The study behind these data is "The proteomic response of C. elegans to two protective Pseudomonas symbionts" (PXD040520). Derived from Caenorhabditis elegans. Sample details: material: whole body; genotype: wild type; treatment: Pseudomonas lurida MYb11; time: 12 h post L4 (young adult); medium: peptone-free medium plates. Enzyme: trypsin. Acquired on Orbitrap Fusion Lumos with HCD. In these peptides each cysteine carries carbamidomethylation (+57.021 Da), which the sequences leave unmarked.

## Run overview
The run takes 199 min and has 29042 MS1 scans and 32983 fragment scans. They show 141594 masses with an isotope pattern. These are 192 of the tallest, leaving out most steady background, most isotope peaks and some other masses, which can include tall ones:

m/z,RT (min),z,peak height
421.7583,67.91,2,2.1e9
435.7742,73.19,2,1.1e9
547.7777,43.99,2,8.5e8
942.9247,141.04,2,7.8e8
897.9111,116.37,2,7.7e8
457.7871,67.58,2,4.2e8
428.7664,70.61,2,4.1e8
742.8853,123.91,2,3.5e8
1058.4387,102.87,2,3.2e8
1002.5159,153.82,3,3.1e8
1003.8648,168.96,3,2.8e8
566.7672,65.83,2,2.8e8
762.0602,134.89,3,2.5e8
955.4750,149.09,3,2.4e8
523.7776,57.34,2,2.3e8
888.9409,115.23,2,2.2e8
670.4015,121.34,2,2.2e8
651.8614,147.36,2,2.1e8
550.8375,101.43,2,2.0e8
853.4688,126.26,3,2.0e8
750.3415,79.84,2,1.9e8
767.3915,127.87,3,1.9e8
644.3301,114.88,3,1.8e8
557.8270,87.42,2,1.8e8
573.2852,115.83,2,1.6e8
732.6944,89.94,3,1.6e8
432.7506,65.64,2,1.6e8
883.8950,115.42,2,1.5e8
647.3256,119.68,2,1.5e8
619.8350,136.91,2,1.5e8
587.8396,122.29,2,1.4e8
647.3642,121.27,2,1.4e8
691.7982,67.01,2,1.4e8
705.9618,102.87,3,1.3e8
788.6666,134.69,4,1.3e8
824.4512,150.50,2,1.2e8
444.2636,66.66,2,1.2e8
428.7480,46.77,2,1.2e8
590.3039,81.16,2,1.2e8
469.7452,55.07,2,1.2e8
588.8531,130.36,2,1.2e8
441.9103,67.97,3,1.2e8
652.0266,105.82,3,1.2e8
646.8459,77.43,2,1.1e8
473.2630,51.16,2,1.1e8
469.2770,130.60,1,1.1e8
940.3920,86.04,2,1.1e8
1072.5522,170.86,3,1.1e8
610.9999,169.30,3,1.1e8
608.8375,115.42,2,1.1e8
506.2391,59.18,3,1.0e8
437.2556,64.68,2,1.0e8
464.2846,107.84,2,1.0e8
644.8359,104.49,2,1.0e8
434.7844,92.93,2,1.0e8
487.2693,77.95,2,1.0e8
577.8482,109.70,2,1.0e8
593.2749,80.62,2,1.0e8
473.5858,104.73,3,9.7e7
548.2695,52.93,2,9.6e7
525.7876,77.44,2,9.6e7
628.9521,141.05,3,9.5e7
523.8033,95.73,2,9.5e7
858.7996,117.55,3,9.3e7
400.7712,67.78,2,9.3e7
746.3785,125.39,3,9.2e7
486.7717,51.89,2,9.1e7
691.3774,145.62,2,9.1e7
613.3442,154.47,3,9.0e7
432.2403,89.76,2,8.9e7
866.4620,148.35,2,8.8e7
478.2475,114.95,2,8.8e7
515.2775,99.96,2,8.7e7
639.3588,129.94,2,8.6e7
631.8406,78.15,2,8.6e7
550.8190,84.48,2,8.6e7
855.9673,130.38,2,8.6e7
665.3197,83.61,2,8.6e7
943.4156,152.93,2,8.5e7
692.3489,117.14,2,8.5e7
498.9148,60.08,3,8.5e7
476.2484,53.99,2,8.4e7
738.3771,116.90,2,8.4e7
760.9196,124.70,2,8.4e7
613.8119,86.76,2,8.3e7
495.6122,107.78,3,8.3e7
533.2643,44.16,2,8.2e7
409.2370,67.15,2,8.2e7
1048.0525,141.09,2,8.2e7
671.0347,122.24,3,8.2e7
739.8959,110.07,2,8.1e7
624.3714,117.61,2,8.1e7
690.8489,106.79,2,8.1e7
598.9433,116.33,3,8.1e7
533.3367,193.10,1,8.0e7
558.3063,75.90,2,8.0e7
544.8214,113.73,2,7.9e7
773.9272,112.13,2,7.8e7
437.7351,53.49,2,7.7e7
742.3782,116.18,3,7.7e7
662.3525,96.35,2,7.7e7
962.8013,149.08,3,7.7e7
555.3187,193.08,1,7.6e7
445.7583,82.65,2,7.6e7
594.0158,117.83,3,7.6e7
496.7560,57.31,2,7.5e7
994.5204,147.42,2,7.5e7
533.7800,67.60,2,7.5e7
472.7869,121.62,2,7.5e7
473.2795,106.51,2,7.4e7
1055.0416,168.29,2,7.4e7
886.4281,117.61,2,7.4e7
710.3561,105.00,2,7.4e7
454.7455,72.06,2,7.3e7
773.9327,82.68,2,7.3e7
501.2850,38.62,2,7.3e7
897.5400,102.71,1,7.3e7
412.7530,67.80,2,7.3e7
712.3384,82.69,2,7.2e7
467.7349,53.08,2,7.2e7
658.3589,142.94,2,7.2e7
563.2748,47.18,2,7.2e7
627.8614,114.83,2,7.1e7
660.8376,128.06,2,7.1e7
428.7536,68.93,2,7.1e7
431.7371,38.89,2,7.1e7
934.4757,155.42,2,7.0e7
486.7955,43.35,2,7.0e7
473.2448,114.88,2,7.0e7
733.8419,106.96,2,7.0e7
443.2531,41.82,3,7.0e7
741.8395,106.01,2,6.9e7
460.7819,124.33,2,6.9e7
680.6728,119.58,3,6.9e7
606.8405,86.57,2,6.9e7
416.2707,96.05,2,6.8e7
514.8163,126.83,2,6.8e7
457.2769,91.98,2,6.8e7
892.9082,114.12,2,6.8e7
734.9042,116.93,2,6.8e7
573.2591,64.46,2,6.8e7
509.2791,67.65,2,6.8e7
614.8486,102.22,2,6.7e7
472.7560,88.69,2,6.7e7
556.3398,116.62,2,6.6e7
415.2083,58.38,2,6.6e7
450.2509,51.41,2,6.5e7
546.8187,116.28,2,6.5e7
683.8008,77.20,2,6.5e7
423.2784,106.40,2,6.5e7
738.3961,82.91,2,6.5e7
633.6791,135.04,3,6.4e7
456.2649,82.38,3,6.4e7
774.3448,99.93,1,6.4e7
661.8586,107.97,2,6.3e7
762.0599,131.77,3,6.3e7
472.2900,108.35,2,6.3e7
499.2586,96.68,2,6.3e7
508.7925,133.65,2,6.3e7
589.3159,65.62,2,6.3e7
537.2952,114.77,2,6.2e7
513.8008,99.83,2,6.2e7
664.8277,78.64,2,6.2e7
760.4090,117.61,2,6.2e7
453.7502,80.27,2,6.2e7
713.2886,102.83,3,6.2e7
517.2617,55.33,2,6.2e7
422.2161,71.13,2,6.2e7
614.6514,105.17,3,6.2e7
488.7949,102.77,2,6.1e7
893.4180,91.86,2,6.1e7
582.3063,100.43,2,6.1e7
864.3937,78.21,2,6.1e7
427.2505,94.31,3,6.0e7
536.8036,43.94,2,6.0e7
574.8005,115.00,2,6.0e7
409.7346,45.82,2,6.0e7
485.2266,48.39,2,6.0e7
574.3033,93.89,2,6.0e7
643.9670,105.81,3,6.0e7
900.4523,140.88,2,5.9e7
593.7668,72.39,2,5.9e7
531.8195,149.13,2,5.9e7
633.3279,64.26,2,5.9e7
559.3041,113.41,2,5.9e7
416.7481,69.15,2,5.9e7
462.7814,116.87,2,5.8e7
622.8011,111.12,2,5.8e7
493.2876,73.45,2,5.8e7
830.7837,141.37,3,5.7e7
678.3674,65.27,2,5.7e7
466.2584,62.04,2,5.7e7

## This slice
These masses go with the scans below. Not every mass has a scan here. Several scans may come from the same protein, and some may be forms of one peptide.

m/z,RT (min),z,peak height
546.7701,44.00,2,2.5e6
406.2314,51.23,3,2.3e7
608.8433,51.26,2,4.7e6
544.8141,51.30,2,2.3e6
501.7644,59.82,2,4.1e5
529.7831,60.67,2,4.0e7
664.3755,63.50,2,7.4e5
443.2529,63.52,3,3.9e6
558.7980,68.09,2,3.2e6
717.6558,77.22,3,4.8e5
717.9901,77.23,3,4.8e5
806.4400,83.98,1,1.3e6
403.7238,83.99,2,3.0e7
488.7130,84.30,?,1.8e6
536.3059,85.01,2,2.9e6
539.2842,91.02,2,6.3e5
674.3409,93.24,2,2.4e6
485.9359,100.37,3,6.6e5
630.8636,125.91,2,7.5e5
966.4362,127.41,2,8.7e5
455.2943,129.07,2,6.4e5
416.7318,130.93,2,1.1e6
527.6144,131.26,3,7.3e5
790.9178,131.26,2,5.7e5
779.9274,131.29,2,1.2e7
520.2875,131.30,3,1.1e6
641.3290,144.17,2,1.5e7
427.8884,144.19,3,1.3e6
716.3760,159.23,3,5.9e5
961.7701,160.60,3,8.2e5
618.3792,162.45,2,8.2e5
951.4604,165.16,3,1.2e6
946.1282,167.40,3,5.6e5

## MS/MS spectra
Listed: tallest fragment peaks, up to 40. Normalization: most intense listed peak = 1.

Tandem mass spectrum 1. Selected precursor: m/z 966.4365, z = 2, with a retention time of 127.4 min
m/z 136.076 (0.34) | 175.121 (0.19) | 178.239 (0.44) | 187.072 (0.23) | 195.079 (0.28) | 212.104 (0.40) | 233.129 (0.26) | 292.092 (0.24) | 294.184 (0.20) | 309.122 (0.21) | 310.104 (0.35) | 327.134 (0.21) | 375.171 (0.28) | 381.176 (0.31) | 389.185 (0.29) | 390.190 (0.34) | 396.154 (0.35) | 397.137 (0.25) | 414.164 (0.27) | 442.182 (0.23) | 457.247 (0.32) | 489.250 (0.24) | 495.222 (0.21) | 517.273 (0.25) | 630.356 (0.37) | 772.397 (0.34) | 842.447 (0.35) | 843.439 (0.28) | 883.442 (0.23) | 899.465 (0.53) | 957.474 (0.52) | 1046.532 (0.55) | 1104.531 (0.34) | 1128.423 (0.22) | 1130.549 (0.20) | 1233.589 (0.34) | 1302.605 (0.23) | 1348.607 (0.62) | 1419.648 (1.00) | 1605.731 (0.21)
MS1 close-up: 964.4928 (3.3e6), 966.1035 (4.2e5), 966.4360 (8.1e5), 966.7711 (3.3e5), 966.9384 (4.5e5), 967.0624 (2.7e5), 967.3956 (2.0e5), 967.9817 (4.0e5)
Ions assigned:
136.076: Y immonium
187.072: int AD
195.079: b2-NH3
212.104: b2
294.184: y2
309.122: b3-H2O
310.104: b3-NH3
327.134: b3
396.154: b4-H2O
397.137: b4-NH3
414.164: b4
457.247: y3
495.222: b5-H2O
772.397: y6
957.474: y8
1104.531: y9
1233.589: y10
1348.607: y11
1419.648: y12
1605.731: y14
Sequence: NPDSVADEFGQSDLYFK
How sure: firm, 99%
Protein: Eukaryotic translation initiation factor 3 subunit L (eif-3.L, Q95QW0)

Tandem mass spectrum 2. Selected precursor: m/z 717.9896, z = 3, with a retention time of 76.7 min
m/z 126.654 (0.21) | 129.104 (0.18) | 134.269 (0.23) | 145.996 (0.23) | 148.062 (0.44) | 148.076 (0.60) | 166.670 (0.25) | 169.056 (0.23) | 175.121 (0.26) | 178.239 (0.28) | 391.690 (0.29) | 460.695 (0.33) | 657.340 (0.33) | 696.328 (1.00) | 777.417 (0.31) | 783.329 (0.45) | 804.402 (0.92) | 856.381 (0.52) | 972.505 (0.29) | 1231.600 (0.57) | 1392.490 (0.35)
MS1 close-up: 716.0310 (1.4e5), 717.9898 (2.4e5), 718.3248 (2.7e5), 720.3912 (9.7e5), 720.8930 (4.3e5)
Ions assigned:
175.121: y1
460.695: y7++
657.340: b6
696.328: parent-CH4SO+++
783.329: y6
804.402: b7
856.381: y7-CH4SO
972.505: b9
1231.600: b11
Sequence: RANVDTFPACVHM(ox)MSNER isolated at M+1
How sure: tentative, 45%
Close rivals: RANVDTFPACVHMM(ox)SNER isolated at M+1 - tentative, 40%
Protein: Large ribosomal subunit protein uL16 (rpl-10L, Q09533)

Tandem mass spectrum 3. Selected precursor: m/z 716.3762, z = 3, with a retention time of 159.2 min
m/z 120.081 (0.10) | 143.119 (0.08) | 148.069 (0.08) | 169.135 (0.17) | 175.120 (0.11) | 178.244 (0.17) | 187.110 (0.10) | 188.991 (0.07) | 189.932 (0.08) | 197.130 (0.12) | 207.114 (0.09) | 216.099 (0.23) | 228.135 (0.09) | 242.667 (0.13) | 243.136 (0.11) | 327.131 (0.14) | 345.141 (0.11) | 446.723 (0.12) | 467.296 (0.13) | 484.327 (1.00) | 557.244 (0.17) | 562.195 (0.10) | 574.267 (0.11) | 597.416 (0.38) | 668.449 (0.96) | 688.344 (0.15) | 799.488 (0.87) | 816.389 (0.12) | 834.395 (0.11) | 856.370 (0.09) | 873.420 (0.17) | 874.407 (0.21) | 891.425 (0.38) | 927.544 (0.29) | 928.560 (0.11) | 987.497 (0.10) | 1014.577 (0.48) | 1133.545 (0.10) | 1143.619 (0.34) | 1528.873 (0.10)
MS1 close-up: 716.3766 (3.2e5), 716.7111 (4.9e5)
Ions assigned:
120.081: F immonium
169.135: int PV-CO
175.120: y1
197.130: int PV
216.099: int QS
242.667: y4++
243.136: int LE
327.131: int ESQ-H2O
345.141: int ESQ
467.296: y4-NH3
484.327: y4
574.267: b5-H2O
597.416: y5
668.449: y6
688.344: b6-NH3
799.488: y7
816.389: b7-H2O
834.395: b7
873.420: b8-H2O
874.407: b8-NH3
891.425: b8
927.544: y8
987.497: b9-NH3
1014.577: y9
1133.545: b10
1143.619: y10
Sequence: QTQSFLEGIESQMALPVLR
How sure: firm, 99%
Protein: Eukaryotic translation initiation factor 3 subunit L (eif-3.L, Q95QW0)

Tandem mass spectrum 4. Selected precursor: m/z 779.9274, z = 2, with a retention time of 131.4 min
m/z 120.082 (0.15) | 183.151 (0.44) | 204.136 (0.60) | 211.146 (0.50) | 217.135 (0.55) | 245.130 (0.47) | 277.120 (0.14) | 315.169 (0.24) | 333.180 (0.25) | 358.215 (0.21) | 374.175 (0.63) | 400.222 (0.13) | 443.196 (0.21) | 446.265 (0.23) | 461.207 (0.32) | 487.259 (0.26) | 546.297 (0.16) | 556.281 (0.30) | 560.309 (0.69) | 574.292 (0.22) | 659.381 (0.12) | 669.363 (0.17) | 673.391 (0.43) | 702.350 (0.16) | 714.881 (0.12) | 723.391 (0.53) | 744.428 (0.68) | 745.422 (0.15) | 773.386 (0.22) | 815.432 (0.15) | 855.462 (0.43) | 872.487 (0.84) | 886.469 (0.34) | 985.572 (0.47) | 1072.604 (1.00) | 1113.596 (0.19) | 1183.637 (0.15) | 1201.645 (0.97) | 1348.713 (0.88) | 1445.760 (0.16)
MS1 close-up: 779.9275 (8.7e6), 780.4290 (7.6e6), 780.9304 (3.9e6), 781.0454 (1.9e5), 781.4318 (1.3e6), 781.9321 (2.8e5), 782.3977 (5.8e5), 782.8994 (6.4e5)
Ions assigned:
120.082: F immonium
183.151: a2
204.136: y2
211.146: b2
217.135: int PF-CO
245.130: int PF
277.120: int FE
315.169: y3-H2O
333.180: y3
358.215: b3
374.175: int PFE
400.222: int SIQA
446.265: y4
461.207: int PFES
487.259: b4
546.297: a5
556.281: b5-H2O
560.309: y5
574.292: b5
669.363: b6-H2O
673.391: y6
702.350: int PFESIQ
714.881: y13-NH3++
723.391: y13++
744.428: y7
815.432: b7
855.462: y8-NH3
872.487: y8
886.469: b8
985.572: y9
1072.604: y10
1113.596: b10
1183.637: y11-H2O
1201.645: y11
1348.713: y12
1445.760: y13
Sequence: LPFESIQAINLEGK
How sure: firm, 99%
Protein: Galectin (lec-9, G5EC10)

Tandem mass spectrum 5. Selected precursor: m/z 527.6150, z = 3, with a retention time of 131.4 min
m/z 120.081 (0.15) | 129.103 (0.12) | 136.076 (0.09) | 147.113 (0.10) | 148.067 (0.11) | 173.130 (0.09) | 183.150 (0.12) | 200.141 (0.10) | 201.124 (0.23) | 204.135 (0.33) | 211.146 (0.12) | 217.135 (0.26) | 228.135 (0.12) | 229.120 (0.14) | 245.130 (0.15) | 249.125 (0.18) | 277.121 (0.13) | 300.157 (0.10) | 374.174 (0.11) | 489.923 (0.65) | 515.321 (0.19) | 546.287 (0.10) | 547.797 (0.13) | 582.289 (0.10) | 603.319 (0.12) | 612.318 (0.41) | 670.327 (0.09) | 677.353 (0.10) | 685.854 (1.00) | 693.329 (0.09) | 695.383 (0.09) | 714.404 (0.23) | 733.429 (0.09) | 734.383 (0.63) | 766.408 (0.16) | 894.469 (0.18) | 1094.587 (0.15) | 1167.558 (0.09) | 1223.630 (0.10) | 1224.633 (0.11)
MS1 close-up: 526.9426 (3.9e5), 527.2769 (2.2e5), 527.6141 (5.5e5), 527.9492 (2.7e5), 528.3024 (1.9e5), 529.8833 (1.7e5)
Relative to scan 4, this peptide measures about 21.98 Da heavier. Shared peaks include scan 4's b2 and y2. Shifted by that mass: scan 4's y5 to 582.289, y7 to 766.408, y8 to 894.469, y10 to 1094.587, y11 to 1223.630.
Ions assigned:
120.081: F immonium
129.103: y1-H2O
147.113: y1
173.130: int SI-CO
183.150: a2
200.141: int IN-CO
201.124: int SI
204.135: y2
211.146: b2
217.135: int PF-CO
228.135: int IN
245.130: int PF
249.125: int FE-CO
277.121: int FE
374.174: int PFE
489.923: y13+++
547.797: y10++
582.289: y5
603.319: y11-H2O++
612.318: y11++
685.854: y12++
734.383: y13++
766.408: y7
894.469: y8
1094.587: y10
1223.630: y11
1224.633: y11 M+1
Sequence: LPFESIQAINLEGK and a sodium ion in place of a proton (+21.982 Da), position not fixed by the fragments
How sure: good, 90%
Protein: Galectin (lec-9, G5EC10)

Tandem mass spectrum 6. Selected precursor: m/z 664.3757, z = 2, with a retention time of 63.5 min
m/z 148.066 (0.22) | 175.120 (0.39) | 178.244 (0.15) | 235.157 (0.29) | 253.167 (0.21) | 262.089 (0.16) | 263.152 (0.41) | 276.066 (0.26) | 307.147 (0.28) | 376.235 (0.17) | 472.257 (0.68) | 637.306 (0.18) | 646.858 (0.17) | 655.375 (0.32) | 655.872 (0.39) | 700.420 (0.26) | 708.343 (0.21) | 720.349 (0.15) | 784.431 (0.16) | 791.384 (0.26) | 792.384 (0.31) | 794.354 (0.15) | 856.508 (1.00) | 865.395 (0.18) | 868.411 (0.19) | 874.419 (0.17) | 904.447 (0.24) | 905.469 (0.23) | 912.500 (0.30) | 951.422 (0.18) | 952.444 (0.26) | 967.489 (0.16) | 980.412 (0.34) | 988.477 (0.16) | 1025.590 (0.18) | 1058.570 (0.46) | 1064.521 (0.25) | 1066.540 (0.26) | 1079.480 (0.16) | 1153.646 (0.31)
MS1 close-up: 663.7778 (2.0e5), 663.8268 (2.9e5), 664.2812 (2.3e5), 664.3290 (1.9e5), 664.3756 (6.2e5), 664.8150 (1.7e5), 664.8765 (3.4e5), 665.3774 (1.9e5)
Ions assigned:
175.120: y1
253.167: b2-NH3
472.257: b4
655.375: parent-H2O++
655.872: parent-NH3++
700.420: y6
856.508: y8
912.500: b9
1025.590: b10
1058.570: y10
1153.646: b11
Sequence: LRSDGVGVQLQR
How sure: firm, 99%
Protein: Large ribosomal subunit protein uL16 (rpl-10L, Q09533)

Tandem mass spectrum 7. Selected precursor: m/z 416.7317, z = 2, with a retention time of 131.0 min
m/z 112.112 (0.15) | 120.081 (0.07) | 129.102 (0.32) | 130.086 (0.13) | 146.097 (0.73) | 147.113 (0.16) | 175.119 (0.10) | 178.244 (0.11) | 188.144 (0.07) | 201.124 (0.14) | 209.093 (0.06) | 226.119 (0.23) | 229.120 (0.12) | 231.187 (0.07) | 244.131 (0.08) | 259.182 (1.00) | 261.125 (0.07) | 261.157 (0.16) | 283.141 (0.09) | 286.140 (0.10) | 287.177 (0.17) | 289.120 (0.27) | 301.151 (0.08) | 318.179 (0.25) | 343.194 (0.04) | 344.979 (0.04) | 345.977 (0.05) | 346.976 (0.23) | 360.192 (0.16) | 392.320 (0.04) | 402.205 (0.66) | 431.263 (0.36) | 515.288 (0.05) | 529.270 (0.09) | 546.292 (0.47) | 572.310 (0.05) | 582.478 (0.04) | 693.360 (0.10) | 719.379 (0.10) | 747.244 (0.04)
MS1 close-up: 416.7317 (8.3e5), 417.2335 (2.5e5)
Ions assigned:
112.112: a1
120.081: F immonium
129.102: y1-H2O
130.086: y1-NH3
147.113: y1
201.124: int DL-CO
229.120: int DL
244.131: y2-NH3
259.182: a2
261.157: y2
286.140: int DLG
287.177: b2
301.151: y3-NH3
318.179: y3
402.205: b3
431.263: y4
515.288: b4
546.292: y5
572.310: b5
693.360: y6
Sequence: (+26)-IFDLGNK
How sure: good, 85%
Protein: Large ribosomal subunit protein uL16 (rpl-10L, Q09533)

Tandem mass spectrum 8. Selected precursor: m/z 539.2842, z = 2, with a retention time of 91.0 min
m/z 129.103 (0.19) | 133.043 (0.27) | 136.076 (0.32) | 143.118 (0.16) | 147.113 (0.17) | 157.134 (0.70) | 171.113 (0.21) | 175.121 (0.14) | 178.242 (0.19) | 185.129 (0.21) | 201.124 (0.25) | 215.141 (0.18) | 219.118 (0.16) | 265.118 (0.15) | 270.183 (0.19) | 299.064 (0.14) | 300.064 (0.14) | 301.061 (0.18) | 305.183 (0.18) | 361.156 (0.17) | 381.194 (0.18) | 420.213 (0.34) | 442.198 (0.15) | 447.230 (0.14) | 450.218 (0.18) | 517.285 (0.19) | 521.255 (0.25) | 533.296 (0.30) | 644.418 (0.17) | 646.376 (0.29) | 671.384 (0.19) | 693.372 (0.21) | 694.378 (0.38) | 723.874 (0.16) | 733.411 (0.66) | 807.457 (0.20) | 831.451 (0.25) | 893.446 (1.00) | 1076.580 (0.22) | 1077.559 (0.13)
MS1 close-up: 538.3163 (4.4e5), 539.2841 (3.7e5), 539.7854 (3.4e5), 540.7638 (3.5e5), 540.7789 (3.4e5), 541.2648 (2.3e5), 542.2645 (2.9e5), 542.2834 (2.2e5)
Ions assigned:
129.103: y1-H2O
133.043: C(cam) immonium
147.113: y1
157.134: a2
185.129: b2
201.124: int SL
305.183: y3
361.156: int LCS
420.213: y4
447.230: y8++
533.296: y5
646.376: y6
733.411: y7
893.446: y8
1077.559: parent
Sequence: ALCSLIDASK
How sure: firm, 99%
Protein: Ran GTPase-activating protein 2 (ran-2, P34342)

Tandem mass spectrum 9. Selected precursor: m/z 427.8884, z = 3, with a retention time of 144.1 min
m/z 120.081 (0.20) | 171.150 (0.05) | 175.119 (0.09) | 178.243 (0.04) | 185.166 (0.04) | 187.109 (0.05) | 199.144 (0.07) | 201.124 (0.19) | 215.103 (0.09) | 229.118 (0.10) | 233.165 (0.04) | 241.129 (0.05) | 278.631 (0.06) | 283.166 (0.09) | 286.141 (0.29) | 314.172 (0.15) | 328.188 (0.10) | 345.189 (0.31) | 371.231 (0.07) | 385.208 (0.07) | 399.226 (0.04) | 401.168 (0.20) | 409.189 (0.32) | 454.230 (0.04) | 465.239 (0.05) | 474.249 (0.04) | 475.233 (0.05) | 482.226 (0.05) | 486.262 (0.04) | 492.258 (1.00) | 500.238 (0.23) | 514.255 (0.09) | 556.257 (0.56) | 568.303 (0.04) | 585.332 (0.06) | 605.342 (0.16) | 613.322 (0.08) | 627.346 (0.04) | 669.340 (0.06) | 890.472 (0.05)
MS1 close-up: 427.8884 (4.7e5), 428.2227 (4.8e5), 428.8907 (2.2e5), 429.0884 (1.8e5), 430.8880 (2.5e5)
Ions assigned:
120.081: F immonium
175.119: y1
187.109: a2
215.103: b2
278.631: y4++
286.141: int DIG
328.188: b3
345.189: y3-CH4SO
385.208: b4
399.226: int IGDI
401.168: int DIGD
409.189: y3
482.226: b5-H2O
492.258: y4-CH4SO
500.238: b5
556.257: y4
605.342: y5-CH4SO
613.322: b6
669.340: y5
890.472: y8-CH4SO
Sequence: VDIGDILFSM(ox)R
How sure: firm, 99%
Protein: Large ribosomal subunit protein uL16 (rpl-10L, Q09533)

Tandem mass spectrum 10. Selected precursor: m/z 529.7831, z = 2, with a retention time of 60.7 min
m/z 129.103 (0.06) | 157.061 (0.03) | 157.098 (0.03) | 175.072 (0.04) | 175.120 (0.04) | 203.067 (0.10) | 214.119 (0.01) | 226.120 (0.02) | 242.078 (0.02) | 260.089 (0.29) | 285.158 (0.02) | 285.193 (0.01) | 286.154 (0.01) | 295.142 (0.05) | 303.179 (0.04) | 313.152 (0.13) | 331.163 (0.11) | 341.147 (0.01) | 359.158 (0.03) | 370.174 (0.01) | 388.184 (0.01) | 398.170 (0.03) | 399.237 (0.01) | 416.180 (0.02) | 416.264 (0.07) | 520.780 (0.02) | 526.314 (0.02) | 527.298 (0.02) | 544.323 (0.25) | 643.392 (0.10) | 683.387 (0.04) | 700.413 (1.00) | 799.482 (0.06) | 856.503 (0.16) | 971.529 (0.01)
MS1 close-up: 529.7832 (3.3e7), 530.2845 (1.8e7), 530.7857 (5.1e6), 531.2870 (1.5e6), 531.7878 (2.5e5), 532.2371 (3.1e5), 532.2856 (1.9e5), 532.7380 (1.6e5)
Compared with scan 6, the neutral mass is about 269.19 Da lighter. Shared peaks include scan 6's y1, y6 and y8. Shifted by that mass: that scan's b4 to 203.067 (b2 here).
Ions assigned:
129.103: int GV-CO
157.098: int GV
175.072: a2
175.120: y1
203.067: b2
214.119: int GVG
242.078: b3-H2O
260.089: b3
285.158: int GVQ
286.154: y2-NH3
303.179: y2
331.163: a4
341.147: b4-H2O
359.158: b4
388.184: a5
398.170: b5-H2O
399.237: y3-NH3
416.180: b5
416.264: y3
520.780: parent-H2O++
526.314: y4-H2O
527.298: y4-NH3
544.323: y4
643.392: y5
683.387: y6-NH3
700.413: y6
799.482: y7
856.503: y8
971.529: y9
Sequence: SDGVGVQLQR
How sure: firm, 99%
Protein: Large ribosomal subunit protein uL16 (rpl-10L, Q09533)

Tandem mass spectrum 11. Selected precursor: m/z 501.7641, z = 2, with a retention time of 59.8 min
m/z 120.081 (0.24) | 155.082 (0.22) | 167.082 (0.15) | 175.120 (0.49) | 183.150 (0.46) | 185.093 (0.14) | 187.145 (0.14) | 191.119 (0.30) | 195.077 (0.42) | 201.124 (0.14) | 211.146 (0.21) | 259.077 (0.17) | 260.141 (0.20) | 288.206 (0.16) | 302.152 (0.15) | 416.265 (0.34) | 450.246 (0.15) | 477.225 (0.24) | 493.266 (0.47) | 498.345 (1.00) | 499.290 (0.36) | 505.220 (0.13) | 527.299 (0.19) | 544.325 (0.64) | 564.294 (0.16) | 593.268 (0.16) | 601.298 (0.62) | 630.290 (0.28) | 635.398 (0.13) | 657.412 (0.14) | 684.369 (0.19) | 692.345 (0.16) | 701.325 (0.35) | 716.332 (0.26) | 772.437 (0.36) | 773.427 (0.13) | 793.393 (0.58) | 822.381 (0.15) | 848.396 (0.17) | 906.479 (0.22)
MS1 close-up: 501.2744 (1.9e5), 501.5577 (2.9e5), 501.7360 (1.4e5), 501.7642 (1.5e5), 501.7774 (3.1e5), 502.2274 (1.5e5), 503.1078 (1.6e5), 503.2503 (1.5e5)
Ions assigned:
175.120: y1
288.206: y2
416.265: y3
527.299: y4-NH3
544.325: y4
657.412: y5
772.437: y6
Sequence: ETDLQQLR
How sure: firm, 99%
Protein: Dynamin-like GTPase OPA1, mitochondrial (eat-3, Q18965)

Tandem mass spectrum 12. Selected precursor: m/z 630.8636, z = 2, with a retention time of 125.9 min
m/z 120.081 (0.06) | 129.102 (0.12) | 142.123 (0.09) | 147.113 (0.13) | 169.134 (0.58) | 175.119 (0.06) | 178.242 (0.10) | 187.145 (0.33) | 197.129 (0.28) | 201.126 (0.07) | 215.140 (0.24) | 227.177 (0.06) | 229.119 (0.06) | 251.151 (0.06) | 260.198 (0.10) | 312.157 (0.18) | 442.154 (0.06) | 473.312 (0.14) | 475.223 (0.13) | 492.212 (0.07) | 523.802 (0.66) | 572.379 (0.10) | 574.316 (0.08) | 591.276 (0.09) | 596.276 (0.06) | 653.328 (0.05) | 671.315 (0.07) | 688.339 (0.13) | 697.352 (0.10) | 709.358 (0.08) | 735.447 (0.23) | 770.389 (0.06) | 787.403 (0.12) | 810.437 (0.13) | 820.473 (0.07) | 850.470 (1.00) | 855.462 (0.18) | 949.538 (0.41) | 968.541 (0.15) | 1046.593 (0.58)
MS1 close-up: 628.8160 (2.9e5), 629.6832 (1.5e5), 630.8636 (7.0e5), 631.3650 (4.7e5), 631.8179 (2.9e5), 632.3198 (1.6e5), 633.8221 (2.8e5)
Ions assigned:
129.102: y1-H2O
147.113: y1
187.145: a2
197.129: b2-H2O
215.140: b2
260.198: y2
312.157: int PVD
473.312: y4
475.223: int PVDY
492.212: int DYVN
523.802: y9++
572.379: y5
735.447: y6
850.470: y7
949.538: y8
1046.593: y9
Sequence: LTPVDYVNVLK
How sure: firm, 99%
Protein: Solute carrier family 12 member 9 (CELE_T04B8.5, O44846)

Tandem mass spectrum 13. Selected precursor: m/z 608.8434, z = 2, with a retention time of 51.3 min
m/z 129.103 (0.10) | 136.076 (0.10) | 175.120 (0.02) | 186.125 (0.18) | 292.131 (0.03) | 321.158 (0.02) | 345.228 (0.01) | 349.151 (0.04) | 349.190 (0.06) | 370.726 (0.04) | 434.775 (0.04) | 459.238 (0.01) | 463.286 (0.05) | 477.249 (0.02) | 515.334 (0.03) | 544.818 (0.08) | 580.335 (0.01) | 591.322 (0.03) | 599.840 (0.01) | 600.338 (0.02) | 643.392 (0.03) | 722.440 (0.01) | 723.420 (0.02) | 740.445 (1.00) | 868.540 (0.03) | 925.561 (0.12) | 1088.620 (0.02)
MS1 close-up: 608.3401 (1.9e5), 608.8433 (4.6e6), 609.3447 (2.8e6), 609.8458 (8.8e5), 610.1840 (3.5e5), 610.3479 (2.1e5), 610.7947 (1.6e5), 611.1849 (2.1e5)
Ions assigned:
136.076: Y immonium
175.120: y1
186.125: int GK
292.131: b3
321.158: a4
345.228: y3
349.151: b4
349.190: int YGK
370.726: y7++
434.775: y8++
459.238: b5-H2O
463.286: y9++
477.249: b5
515.334: y5
544.818: y10++
580.335: y11++
599.840: parent-H2O++
600.338: parent-NH3++
643.392: y6
723.420: y7-NH3
740.445: y7
868.540: y8
925.561: y9
1088.620: y10
Sequence: GAYGKPQGLVAR
How sure: firm, 99%
Protein: Large ribosomal subunit protein uL16 (rpl-10L, Q09533)

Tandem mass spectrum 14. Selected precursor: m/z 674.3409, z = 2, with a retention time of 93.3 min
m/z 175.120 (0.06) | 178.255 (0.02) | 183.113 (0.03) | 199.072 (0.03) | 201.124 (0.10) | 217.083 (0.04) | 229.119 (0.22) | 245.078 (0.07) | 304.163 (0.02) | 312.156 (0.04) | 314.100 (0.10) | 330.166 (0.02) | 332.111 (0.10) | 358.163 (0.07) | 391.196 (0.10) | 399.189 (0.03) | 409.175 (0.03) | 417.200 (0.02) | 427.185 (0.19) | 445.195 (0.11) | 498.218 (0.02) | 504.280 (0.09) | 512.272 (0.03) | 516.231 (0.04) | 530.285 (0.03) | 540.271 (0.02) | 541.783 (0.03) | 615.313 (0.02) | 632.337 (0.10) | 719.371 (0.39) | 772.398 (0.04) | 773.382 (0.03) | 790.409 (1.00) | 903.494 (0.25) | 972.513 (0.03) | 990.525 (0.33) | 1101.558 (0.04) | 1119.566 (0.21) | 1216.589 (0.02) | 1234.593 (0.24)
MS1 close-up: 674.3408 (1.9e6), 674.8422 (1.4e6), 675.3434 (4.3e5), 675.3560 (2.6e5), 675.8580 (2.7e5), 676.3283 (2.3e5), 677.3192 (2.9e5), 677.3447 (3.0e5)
Ions assigned:
175.120: y1
199.072: int ES-H2O
201.124: a2
217.083: int ES
229.119: b2
245.078: int DE
304.163: y2
314.100: int DES-H2O
330.166: a3
332.111: int DES
358.163: b3
391.196: y3
417.200: a4
427.185: b4-H2O
445.195: b4
504.280: y4
540.271: b5-H2O
615.313: y5-NH3
632.337: y5
719.371: y6
772.398: y7-H2O
773.382: y7-NH3
790.409: y7
903.494: y8
972.513: y9-H2O
990.525: y9
1101.558: y10-H2O
1119.566: y10
1216.589: y11-H2O
1234.593: y11
Sequence: IDESIASQLSER
How sure: firm, 99%
Protein: Eukaryotic translation initiation factor 3 subunit L (eif-3.L, Q95QW0)

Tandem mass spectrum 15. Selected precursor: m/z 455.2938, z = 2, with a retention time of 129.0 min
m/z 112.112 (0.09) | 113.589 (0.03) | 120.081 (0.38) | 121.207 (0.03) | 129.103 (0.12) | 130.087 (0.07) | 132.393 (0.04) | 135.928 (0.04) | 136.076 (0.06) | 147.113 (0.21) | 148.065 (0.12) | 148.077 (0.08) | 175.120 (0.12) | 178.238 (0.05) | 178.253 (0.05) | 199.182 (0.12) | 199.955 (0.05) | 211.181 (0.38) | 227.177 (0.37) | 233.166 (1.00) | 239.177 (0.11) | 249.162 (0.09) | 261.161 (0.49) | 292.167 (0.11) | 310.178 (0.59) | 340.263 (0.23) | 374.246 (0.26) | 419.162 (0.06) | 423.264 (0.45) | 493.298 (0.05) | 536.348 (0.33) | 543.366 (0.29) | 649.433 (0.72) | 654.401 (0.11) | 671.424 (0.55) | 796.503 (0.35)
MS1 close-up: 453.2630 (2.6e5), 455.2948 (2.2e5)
Ions assigned:
120.081: F immonium
129.103: y1-H2O
130.087: y1-NH3
136.076: Y immonium
147.113: y1
199.182: int II-CO
227.177: int II
233.166: a2
261.161: b2
292.167: y2-H2O
310.178: y2
340.263: int IIL
374.246: b3
423.264: y3
536.348: y4
649.433: y5
796.503: y6
Sequence: LFIILYK
How sure: firm, 98%
Protein: Eukaryotic translation initiation factor 3 subunit L (eif-3.L, Q95QW0)

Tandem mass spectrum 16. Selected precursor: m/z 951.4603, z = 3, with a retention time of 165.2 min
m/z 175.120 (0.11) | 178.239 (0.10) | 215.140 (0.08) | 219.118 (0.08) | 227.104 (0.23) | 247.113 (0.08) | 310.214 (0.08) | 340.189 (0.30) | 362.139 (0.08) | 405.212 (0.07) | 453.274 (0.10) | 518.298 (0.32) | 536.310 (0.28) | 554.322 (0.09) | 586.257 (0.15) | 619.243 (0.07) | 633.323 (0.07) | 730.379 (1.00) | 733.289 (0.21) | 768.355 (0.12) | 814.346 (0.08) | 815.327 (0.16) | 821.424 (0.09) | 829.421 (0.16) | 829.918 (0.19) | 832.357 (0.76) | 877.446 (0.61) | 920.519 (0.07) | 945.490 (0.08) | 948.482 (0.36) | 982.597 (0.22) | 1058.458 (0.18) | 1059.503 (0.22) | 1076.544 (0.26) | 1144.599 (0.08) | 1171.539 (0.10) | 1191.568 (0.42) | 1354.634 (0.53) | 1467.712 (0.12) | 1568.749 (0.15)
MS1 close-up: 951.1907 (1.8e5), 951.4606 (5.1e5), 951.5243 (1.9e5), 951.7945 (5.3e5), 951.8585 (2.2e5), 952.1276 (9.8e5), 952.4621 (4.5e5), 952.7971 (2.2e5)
Ions assigned:
175.120: y1
215.140: int LT
219.118: a2
227.104: int PE
247.113: b2
340.189: int PEI
362.139: b3
405.212: y3
453.274: int PEIL
518.298: y4
554.322: int PEILT
619.243: b5
633.323: y5
730.379: y6
733.289: b6
768.355: b7-CH4SO
814.346: b7-H2O
815.327: b7-NH3
832.357: b7
877.446: y7
948.482: y8
1058.458: b9
1059.503: y9-NH3
1076.544: y9
1171.539: b10
1191.568: y10
1354.634: y11
1467.712: y12
1568.749: y13
Sequence: M(ox)VDEQNVPEILTLYDQAFPDLTER
How sure: firm, 99%
Protein: Eukaryotic translation initiation factor 3 subunit L (eif-3.L, Q95QW0)

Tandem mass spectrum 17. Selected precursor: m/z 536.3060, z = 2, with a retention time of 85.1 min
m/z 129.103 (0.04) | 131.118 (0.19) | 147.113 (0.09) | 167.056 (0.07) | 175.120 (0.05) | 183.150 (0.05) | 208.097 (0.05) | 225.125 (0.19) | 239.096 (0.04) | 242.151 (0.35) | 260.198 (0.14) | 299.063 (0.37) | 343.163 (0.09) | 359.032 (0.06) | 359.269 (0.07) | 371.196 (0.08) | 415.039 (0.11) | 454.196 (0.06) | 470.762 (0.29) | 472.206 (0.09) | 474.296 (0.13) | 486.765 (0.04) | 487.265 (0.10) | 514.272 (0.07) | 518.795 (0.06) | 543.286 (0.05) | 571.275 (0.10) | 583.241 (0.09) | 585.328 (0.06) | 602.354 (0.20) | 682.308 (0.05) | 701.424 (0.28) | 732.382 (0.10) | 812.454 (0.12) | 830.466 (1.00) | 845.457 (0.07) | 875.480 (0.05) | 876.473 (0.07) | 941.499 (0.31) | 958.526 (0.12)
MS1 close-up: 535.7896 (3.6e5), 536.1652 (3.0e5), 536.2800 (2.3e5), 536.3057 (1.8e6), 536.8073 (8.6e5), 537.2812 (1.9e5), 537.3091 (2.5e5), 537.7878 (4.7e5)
Ions assigned:
129.103: y1-H2O
147.113: y1
225.125: b2-NH3
242.151: b2
260.198: y2
343.163: int VQD
359.269: y3
371.196: b3
470.762: y8-H2O++
472.206: int EVQD
474.296: y4
585.328: y5-NH3
602.354: y5
701.424: y6
812.454: y7-H2O
830.466: y7
941.499: y8-NH3
958.526: y8
Sequence: LQEVQDVLK
How sure: firm, 99%
Protein: Eukaryotic translation initiation factor 3 subunit L (eif-3.L, Q95QW0)

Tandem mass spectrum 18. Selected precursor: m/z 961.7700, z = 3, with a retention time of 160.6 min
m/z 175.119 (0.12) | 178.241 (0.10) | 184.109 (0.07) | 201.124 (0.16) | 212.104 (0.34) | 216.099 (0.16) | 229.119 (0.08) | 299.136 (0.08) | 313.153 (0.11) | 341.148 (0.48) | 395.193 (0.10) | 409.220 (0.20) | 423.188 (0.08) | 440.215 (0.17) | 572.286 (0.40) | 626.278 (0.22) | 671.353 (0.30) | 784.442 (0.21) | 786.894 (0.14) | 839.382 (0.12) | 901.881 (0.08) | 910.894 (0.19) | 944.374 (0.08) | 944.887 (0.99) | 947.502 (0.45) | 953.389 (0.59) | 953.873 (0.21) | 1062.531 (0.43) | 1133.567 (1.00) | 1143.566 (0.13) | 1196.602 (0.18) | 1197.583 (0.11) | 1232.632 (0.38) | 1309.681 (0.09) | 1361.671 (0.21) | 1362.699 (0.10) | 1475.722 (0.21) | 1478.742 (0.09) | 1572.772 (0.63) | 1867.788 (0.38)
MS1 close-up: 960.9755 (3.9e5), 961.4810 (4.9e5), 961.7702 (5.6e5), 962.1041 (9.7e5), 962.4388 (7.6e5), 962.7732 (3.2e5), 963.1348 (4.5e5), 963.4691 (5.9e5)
Ions assigned:
175.119: y1
184.109: int PN-CO
201.124: int EV-CO
212.104: int PN
216.099: b2
229.119: int EV
299.136: b3-H2O
341.148: int PNE
409.220: y3
423.188: int TFSS
440.215: int VPNE
572.286: y4
626.278: int PNEVAD
671.353: y5
784.442: y6
786.894: y13++
947.502: y7
1062.531: y8
1133.567: y9
1232.632: y10
1361.671: y11
1475.722: y12
1572.772: y13
Sequence: TNTFSSSADEDGVPNEVADYLVYFSR
How sure: firm, 99%
Protein: Eukaryotic translation initiation factor 3 subunit L (eif-3.L, Q95QW0)

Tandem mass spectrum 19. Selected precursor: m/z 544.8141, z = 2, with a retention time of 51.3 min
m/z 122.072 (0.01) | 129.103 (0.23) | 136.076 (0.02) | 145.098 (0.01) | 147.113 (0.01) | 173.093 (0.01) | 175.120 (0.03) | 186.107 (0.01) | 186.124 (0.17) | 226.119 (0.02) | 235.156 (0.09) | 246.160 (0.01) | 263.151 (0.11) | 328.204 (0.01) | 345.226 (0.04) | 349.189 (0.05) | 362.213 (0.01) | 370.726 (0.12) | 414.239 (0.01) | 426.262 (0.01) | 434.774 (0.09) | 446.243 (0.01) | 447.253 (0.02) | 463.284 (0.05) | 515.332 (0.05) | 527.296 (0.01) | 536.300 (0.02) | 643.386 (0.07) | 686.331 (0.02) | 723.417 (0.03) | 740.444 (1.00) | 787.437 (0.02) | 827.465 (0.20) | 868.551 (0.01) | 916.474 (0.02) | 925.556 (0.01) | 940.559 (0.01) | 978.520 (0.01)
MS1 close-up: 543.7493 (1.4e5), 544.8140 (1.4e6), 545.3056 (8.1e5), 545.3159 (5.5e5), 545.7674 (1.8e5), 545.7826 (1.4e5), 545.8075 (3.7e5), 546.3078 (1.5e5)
Relative to scan 13, the neutral mass is about 128.06 Da lighter. The peaks in common include that scan's y3, y5, y6, y7, y7++, y8++, y9 and y9++. Shifted by that mass: that scan's b5 to 349.189 (b3 here).
Ions assigned:
136.076: Y immonium
175.120: y1
186.124: int GK
226.119: int PQ
246.160: y2
345.226: y3
349.189: b3
362.213: y7-NH3++
370.726: y7++
426.262: y8-NH3++
434.774: y8++
446.243: b4
463.284: y9++
515.332: y5
536.300: parent-NH3++
643.386: y6
723.417: y7-NH3
740.444: y7
925.556: y9
Sequence: YGKPQGLVAR
How sure: firm, 99%
Protein: Large ribosomal subunit protein uL16 (rpl-10L, Q09533)

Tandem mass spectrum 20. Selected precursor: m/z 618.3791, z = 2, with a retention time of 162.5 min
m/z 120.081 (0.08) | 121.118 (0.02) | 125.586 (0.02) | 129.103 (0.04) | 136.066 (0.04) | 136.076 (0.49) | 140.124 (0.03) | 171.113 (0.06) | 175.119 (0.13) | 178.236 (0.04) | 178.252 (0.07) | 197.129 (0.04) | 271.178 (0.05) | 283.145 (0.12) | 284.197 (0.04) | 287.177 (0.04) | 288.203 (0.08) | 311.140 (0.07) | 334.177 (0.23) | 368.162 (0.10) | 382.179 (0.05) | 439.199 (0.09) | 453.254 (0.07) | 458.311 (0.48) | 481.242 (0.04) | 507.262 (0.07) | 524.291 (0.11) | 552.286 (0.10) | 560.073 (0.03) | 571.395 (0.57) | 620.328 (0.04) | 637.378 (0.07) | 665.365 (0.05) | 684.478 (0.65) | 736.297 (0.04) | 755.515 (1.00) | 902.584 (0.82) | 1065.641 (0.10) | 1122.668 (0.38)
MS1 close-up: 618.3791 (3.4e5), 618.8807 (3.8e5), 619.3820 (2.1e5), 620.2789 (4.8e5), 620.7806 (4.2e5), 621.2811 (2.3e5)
Ions assigned:
120.081: F immonium
136.076: Y immonium
171.113: b2
175.119: y1
271.178: y2-NH3
283.145: int YF-CO
284.197: int LIG
288.203: y2
311.140: int YF
334.177: b3
368.162: int GYF
382.179: int YFA
439.199: int GYFA
453.254: a4
458.311: y4
481.242: b4
524.291: a5
552.286: b5
571.395: y5
665.365: b6
684.478: y6
755.515: y7
902.584: y8
1065.641: y9
1122.668: y10
Sequence: LGYFALIGLLR
How sure: firm, 99%
Protein: Eukaryotic translation initiation factor 3 subunit L (eif-3.L, Q95QW0)

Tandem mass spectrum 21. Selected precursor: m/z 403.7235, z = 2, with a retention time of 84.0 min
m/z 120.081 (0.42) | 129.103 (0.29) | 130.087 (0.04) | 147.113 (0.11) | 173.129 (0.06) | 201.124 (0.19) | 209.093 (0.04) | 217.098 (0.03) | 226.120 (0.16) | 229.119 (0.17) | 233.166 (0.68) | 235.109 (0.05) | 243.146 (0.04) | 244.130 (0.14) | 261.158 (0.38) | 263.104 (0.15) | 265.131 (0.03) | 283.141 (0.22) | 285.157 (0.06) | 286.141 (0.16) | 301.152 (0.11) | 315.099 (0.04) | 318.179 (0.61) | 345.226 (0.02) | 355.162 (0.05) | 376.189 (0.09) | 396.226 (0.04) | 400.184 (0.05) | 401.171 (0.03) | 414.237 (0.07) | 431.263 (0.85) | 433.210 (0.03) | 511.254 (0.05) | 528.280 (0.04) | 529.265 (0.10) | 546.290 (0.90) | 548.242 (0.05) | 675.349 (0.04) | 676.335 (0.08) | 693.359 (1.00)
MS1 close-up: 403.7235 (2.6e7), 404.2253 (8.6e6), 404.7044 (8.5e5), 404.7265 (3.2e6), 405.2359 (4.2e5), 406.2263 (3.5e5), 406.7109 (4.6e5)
Compared with scan 7, the neutral mass is about 26.02 Da lighter. Recurring here: scan 7's y1, y3, y4 and y6. Moved by the same mass: that scan's b2 to 261.158, b3 to 376.189, b5 to 546.290.
Ions assigned:
120.081: F immonium
129.103: y1-H2O
130.087: y1-NH3
147.113: y1
201.124: int DL-CO
229.119: int DL
233.166: a2
235.109: int FD-CO
243.146: y2-H2O
244.130: y2-NH3
261.158: b2
263.104: int FD
285.157: int LGN
286.141: int DLG
301.152: y3-NH3
318.179: y3
376.189: b3
400.184: int DLGN
414.237: y4-NH3
431.263: y4
433.210: int FDLG
528.280: b5-H2O
529.265: y5-NH3
546.290: b5
675.349: y6-H2O
676.335: y6-NH3
693.359: y6
Sequence: IFDLGNK
How sure: firm, 99%
Protein: Large ribosomal subunit protein uL16 (rpl-10L, Q09533)

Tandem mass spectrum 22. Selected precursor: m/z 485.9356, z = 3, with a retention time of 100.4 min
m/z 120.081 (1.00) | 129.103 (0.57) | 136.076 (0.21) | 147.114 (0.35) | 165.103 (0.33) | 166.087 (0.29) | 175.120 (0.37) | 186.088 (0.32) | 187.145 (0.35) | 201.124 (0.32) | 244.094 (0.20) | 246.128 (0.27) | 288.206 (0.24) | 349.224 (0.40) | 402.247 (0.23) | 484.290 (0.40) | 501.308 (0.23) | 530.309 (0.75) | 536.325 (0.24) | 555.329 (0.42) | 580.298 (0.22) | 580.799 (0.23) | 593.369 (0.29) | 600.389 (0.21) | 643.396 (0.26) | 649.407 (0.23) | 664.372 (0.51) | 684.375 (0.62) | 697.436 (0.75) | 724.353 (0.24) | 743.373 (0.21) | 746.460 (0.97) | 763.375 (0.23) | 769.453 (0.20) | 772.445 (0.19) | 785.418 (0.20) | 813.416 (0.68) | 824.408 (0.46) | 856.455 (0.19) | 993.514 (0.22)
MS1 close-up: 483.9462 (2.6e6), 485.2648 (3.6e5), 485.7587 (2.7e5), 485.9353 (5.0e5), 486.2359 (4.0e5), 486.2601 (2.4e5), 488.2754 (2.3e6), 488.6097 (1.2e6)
Ions assigned:
120.081: b2-NH3++
175.120: y1
402.247: y3
484.290: b4
530.309: y4
555.329: b5
643.396: y5
684.375: b6
772.445: y6
785.418: a7
813.416: b7
Sequence: RVDLAEEIQQVR
How sure: firm, 99%
Protein: Dynamin-like GTPase OPA1, mitochondrial (eat-3, Q18965)

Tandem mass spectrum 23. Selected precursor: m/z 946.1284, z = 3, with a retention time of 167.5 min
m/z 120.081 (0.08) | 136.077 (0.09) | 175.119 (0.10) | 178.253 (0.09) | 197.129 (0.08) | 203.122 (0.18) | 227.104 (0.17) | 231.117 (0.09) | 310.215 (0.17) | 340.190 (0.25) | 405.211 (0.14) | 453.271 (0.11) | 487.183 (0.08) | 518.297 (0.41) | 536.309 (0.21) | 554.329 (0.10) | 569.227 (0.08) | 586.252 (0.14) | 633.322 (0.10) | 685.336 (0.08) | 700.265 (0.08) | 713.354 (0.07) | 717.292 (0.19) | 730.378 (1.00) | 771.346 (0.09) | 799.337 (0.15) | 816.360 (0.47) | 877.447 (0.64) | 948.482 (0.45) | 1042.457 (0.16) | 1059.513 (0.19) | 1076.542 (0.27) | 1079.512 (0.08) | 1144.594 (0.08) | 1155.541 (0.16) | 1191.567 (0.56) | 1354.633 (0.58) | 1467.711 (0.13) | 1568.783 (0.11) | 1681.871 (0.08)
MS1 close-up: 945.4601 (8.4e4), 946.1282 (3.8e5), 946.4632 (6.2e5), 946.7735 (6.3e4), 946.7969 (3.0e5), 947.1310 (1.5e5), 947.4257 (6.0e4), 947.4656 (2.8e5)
Relative to scan 16, the neutral mass is about 16.00 Da lighter. Recurring here: scan 16's y6, y7, y8, y9, y10, y11, y12 and y13. Moved by the same mass: that scan's b2 to 231.117, b6 to 717.292, b7 to 816.360, b9 to 1042.457, b10 to 1155.541.
Ions assigned:
120.081: F immonium
136.077: Y immonium
175.119: y1
197.129: int VP
203.122: a2
227.104: int PE
231.117: b2
340.190: int PEI
405.211: y3
453.271: int PEIL
487.183: int DEQN
518.297: y4
633.322: y5
700.265: b6-NH3
713.354: y6-NH3
717.292: b6
730.378: y6
799.337: b7-NH3
816.360: b7
877.447: y7
948.482: y8
1042.457: b9
1059.513: y9-NH3
1076.542: y9
1155.541: b10
1191.567: y10
1354.633: y11
1467.711: y12
1568.783: y13
Sequence: MVDEQNVPEILTLYDQAFPDLTER
How sure: firm, 99%
Protein: Eukaryotic translation initiation factor 3 subunit L (eif-3.L, Q95QW0)

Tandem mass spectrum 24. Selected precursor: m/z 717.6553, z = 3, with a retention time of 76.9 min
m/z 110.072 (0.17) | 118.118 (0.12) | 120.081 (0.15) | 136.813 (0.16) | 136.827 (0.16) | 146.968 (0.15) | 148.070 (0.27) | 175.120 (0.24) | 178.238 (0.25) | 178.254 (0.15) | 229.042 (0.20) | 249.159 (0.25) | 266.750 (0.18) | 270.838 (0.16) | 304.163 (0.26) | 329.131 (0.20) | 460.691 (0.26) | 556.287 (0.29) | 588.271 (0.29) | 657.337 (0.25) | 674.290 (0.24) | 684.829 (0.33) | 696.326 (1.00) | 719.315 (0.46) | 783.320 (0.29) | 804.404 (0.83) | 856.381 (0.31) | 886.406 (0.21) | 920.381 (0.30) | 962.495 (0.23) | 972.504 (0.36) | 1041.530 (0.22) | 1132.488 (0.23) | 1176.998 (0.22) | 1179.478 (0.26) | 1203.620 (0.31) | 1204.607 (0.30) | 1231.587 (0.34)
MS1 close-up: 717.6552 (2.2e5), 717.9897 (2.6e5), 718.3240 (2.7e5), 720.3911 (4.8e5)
Ions assigned:
110.072: H immonium
120.081: F immonium
175.120: y1
304.163: y2
329.131: int PAC
460.691: y7++
556.287: b5
657.337: b6
674.290: y11++
684.829: b12++
696.326: parent-CH4SO+++
719.315: y6-CH4SO
783.320: y6
804.404: b7
856.381: y7-CH4SO
920.381: y7
972.504: b9
1179.478: y9
1231.587: b11
Sequence: RANVDTFPACVHMM(ox)SNER
How sure: tentative, 50%
Close rivals: RANVDTFPACVHM(ox)MSNER - tentative, 40%
Protein: Large ribosomal subunit protein uL16 (rpl-10L, Q09533)

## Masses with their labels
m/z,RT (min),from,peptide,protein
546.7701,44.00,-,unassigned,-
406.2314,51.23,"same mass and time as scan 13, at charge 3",GAYGKPQGLVAR,rpl-10L
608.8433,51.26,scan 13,GAYGKPQGLVAR,rpl-10L
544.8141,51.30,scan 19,YGKPQGLVAR,rpl-10L
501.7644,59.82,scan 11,ETDLQQLR,eat-3
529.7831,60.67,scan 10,SDGVGVQLQR,rpl-10L
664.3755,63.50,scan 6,LRSDGVGVQLQR,rpl-10L
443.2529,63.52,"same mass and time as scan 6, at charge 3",LRSDGVGVQLQR,rpl-10L
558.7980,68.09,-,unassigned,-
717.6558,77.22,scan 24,RANVDTFPACVHMM(ox)SNER (site uncertain),rpl-10L
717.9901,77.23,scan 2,RANVDTFPACVHM(ox)MSNER isolated at M+1 (site uncertain),rpl-10L
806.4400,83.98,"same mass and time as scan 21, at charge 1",IFDLGNK,rpl-10L
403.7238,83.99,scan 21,IFDLGNK,rpl-10L
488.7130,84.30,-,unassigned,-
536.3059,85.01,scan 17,LQEVQDVLK,eif-3.L
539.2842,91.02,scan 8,ALCSLIDASK,ran-2
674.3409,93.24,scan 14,IDESIASQLSER,eif-3.L
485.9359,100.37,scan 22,RVDLAEEIQQVR,eat-3
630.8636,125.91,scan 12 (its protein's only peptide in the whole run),LTPVDYVNVLK,Solute carrier family 12 member 9 (O44846) (rests on one peptide)
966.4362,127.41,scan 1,NPDSVADEFGQSDLYFK,eif-3.L
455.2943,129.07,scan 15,LFIILYK,eif-3.L
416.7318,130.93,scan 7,(+26)-IFDLGNK,rpl-10L
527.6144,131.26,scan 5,"LPFESIQAINLEGK, carrying a sodium ion in place of a proton (+21.982 Da) at an undetermined site",lec-9
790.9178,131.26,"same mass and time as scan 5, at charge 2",LPFESIQAINLEGK with a sodium ion in place of a proton (+21.982 Da); the site is not settled,lec-9
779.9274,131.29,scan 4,LPFESIQAINLEGK,lec-9
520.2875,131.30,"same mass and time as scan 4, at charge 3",LPFESIQAINLEGK,lec-9
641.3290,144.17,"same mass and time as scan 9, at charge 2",VDIGDILFSM(ox)R,rpl-10L
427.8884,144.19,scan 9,VDIGDILFSM(ox)R,rpl-10L
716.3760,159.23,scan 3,QTQSFLEGIESQMALPVLR,eif-3.L
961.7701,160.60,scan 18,TNTFSSSADEDGVPNEVADYLVYFSR,eif-3.L
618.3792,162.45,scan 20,LGYFALIGLLR,eif-3.L
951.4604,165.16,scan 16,M(ox)VDEQNVPEILTLYDQAFPDLTER,eif-3.L
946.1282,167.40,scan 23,MVDEQNVPEILTLYDQAFPDLTER,eif-3.L

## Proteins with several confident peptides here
- Scans 1, 3, 14, 15, 16, 17, 18, 20 and 23: 8 peptides of Eukaryotic translation initiation factor 3 subunit L (eif-3.L, Q95QW0). These scans cover residues 20-69, 92-98, 220-247, 354-365, 413-431 and 522-530 of its 537 residues.
- Scans 2, 6, 7, 9, 10, 13, 19, 21 and 24: 7 peptides of Large ribosomal subunit protein uL16 (rpl-10L, Q09533). These scans cover residues 33-57, 117-139 and 190-201 of its 214 residues.
- Scans 11 and 22: 2 peptides of Dynamin-like GTPase OPA1, mitochondrial (eat-3, Q18965). These scans cover residues 352-359 and 935-946 of its 964 residues.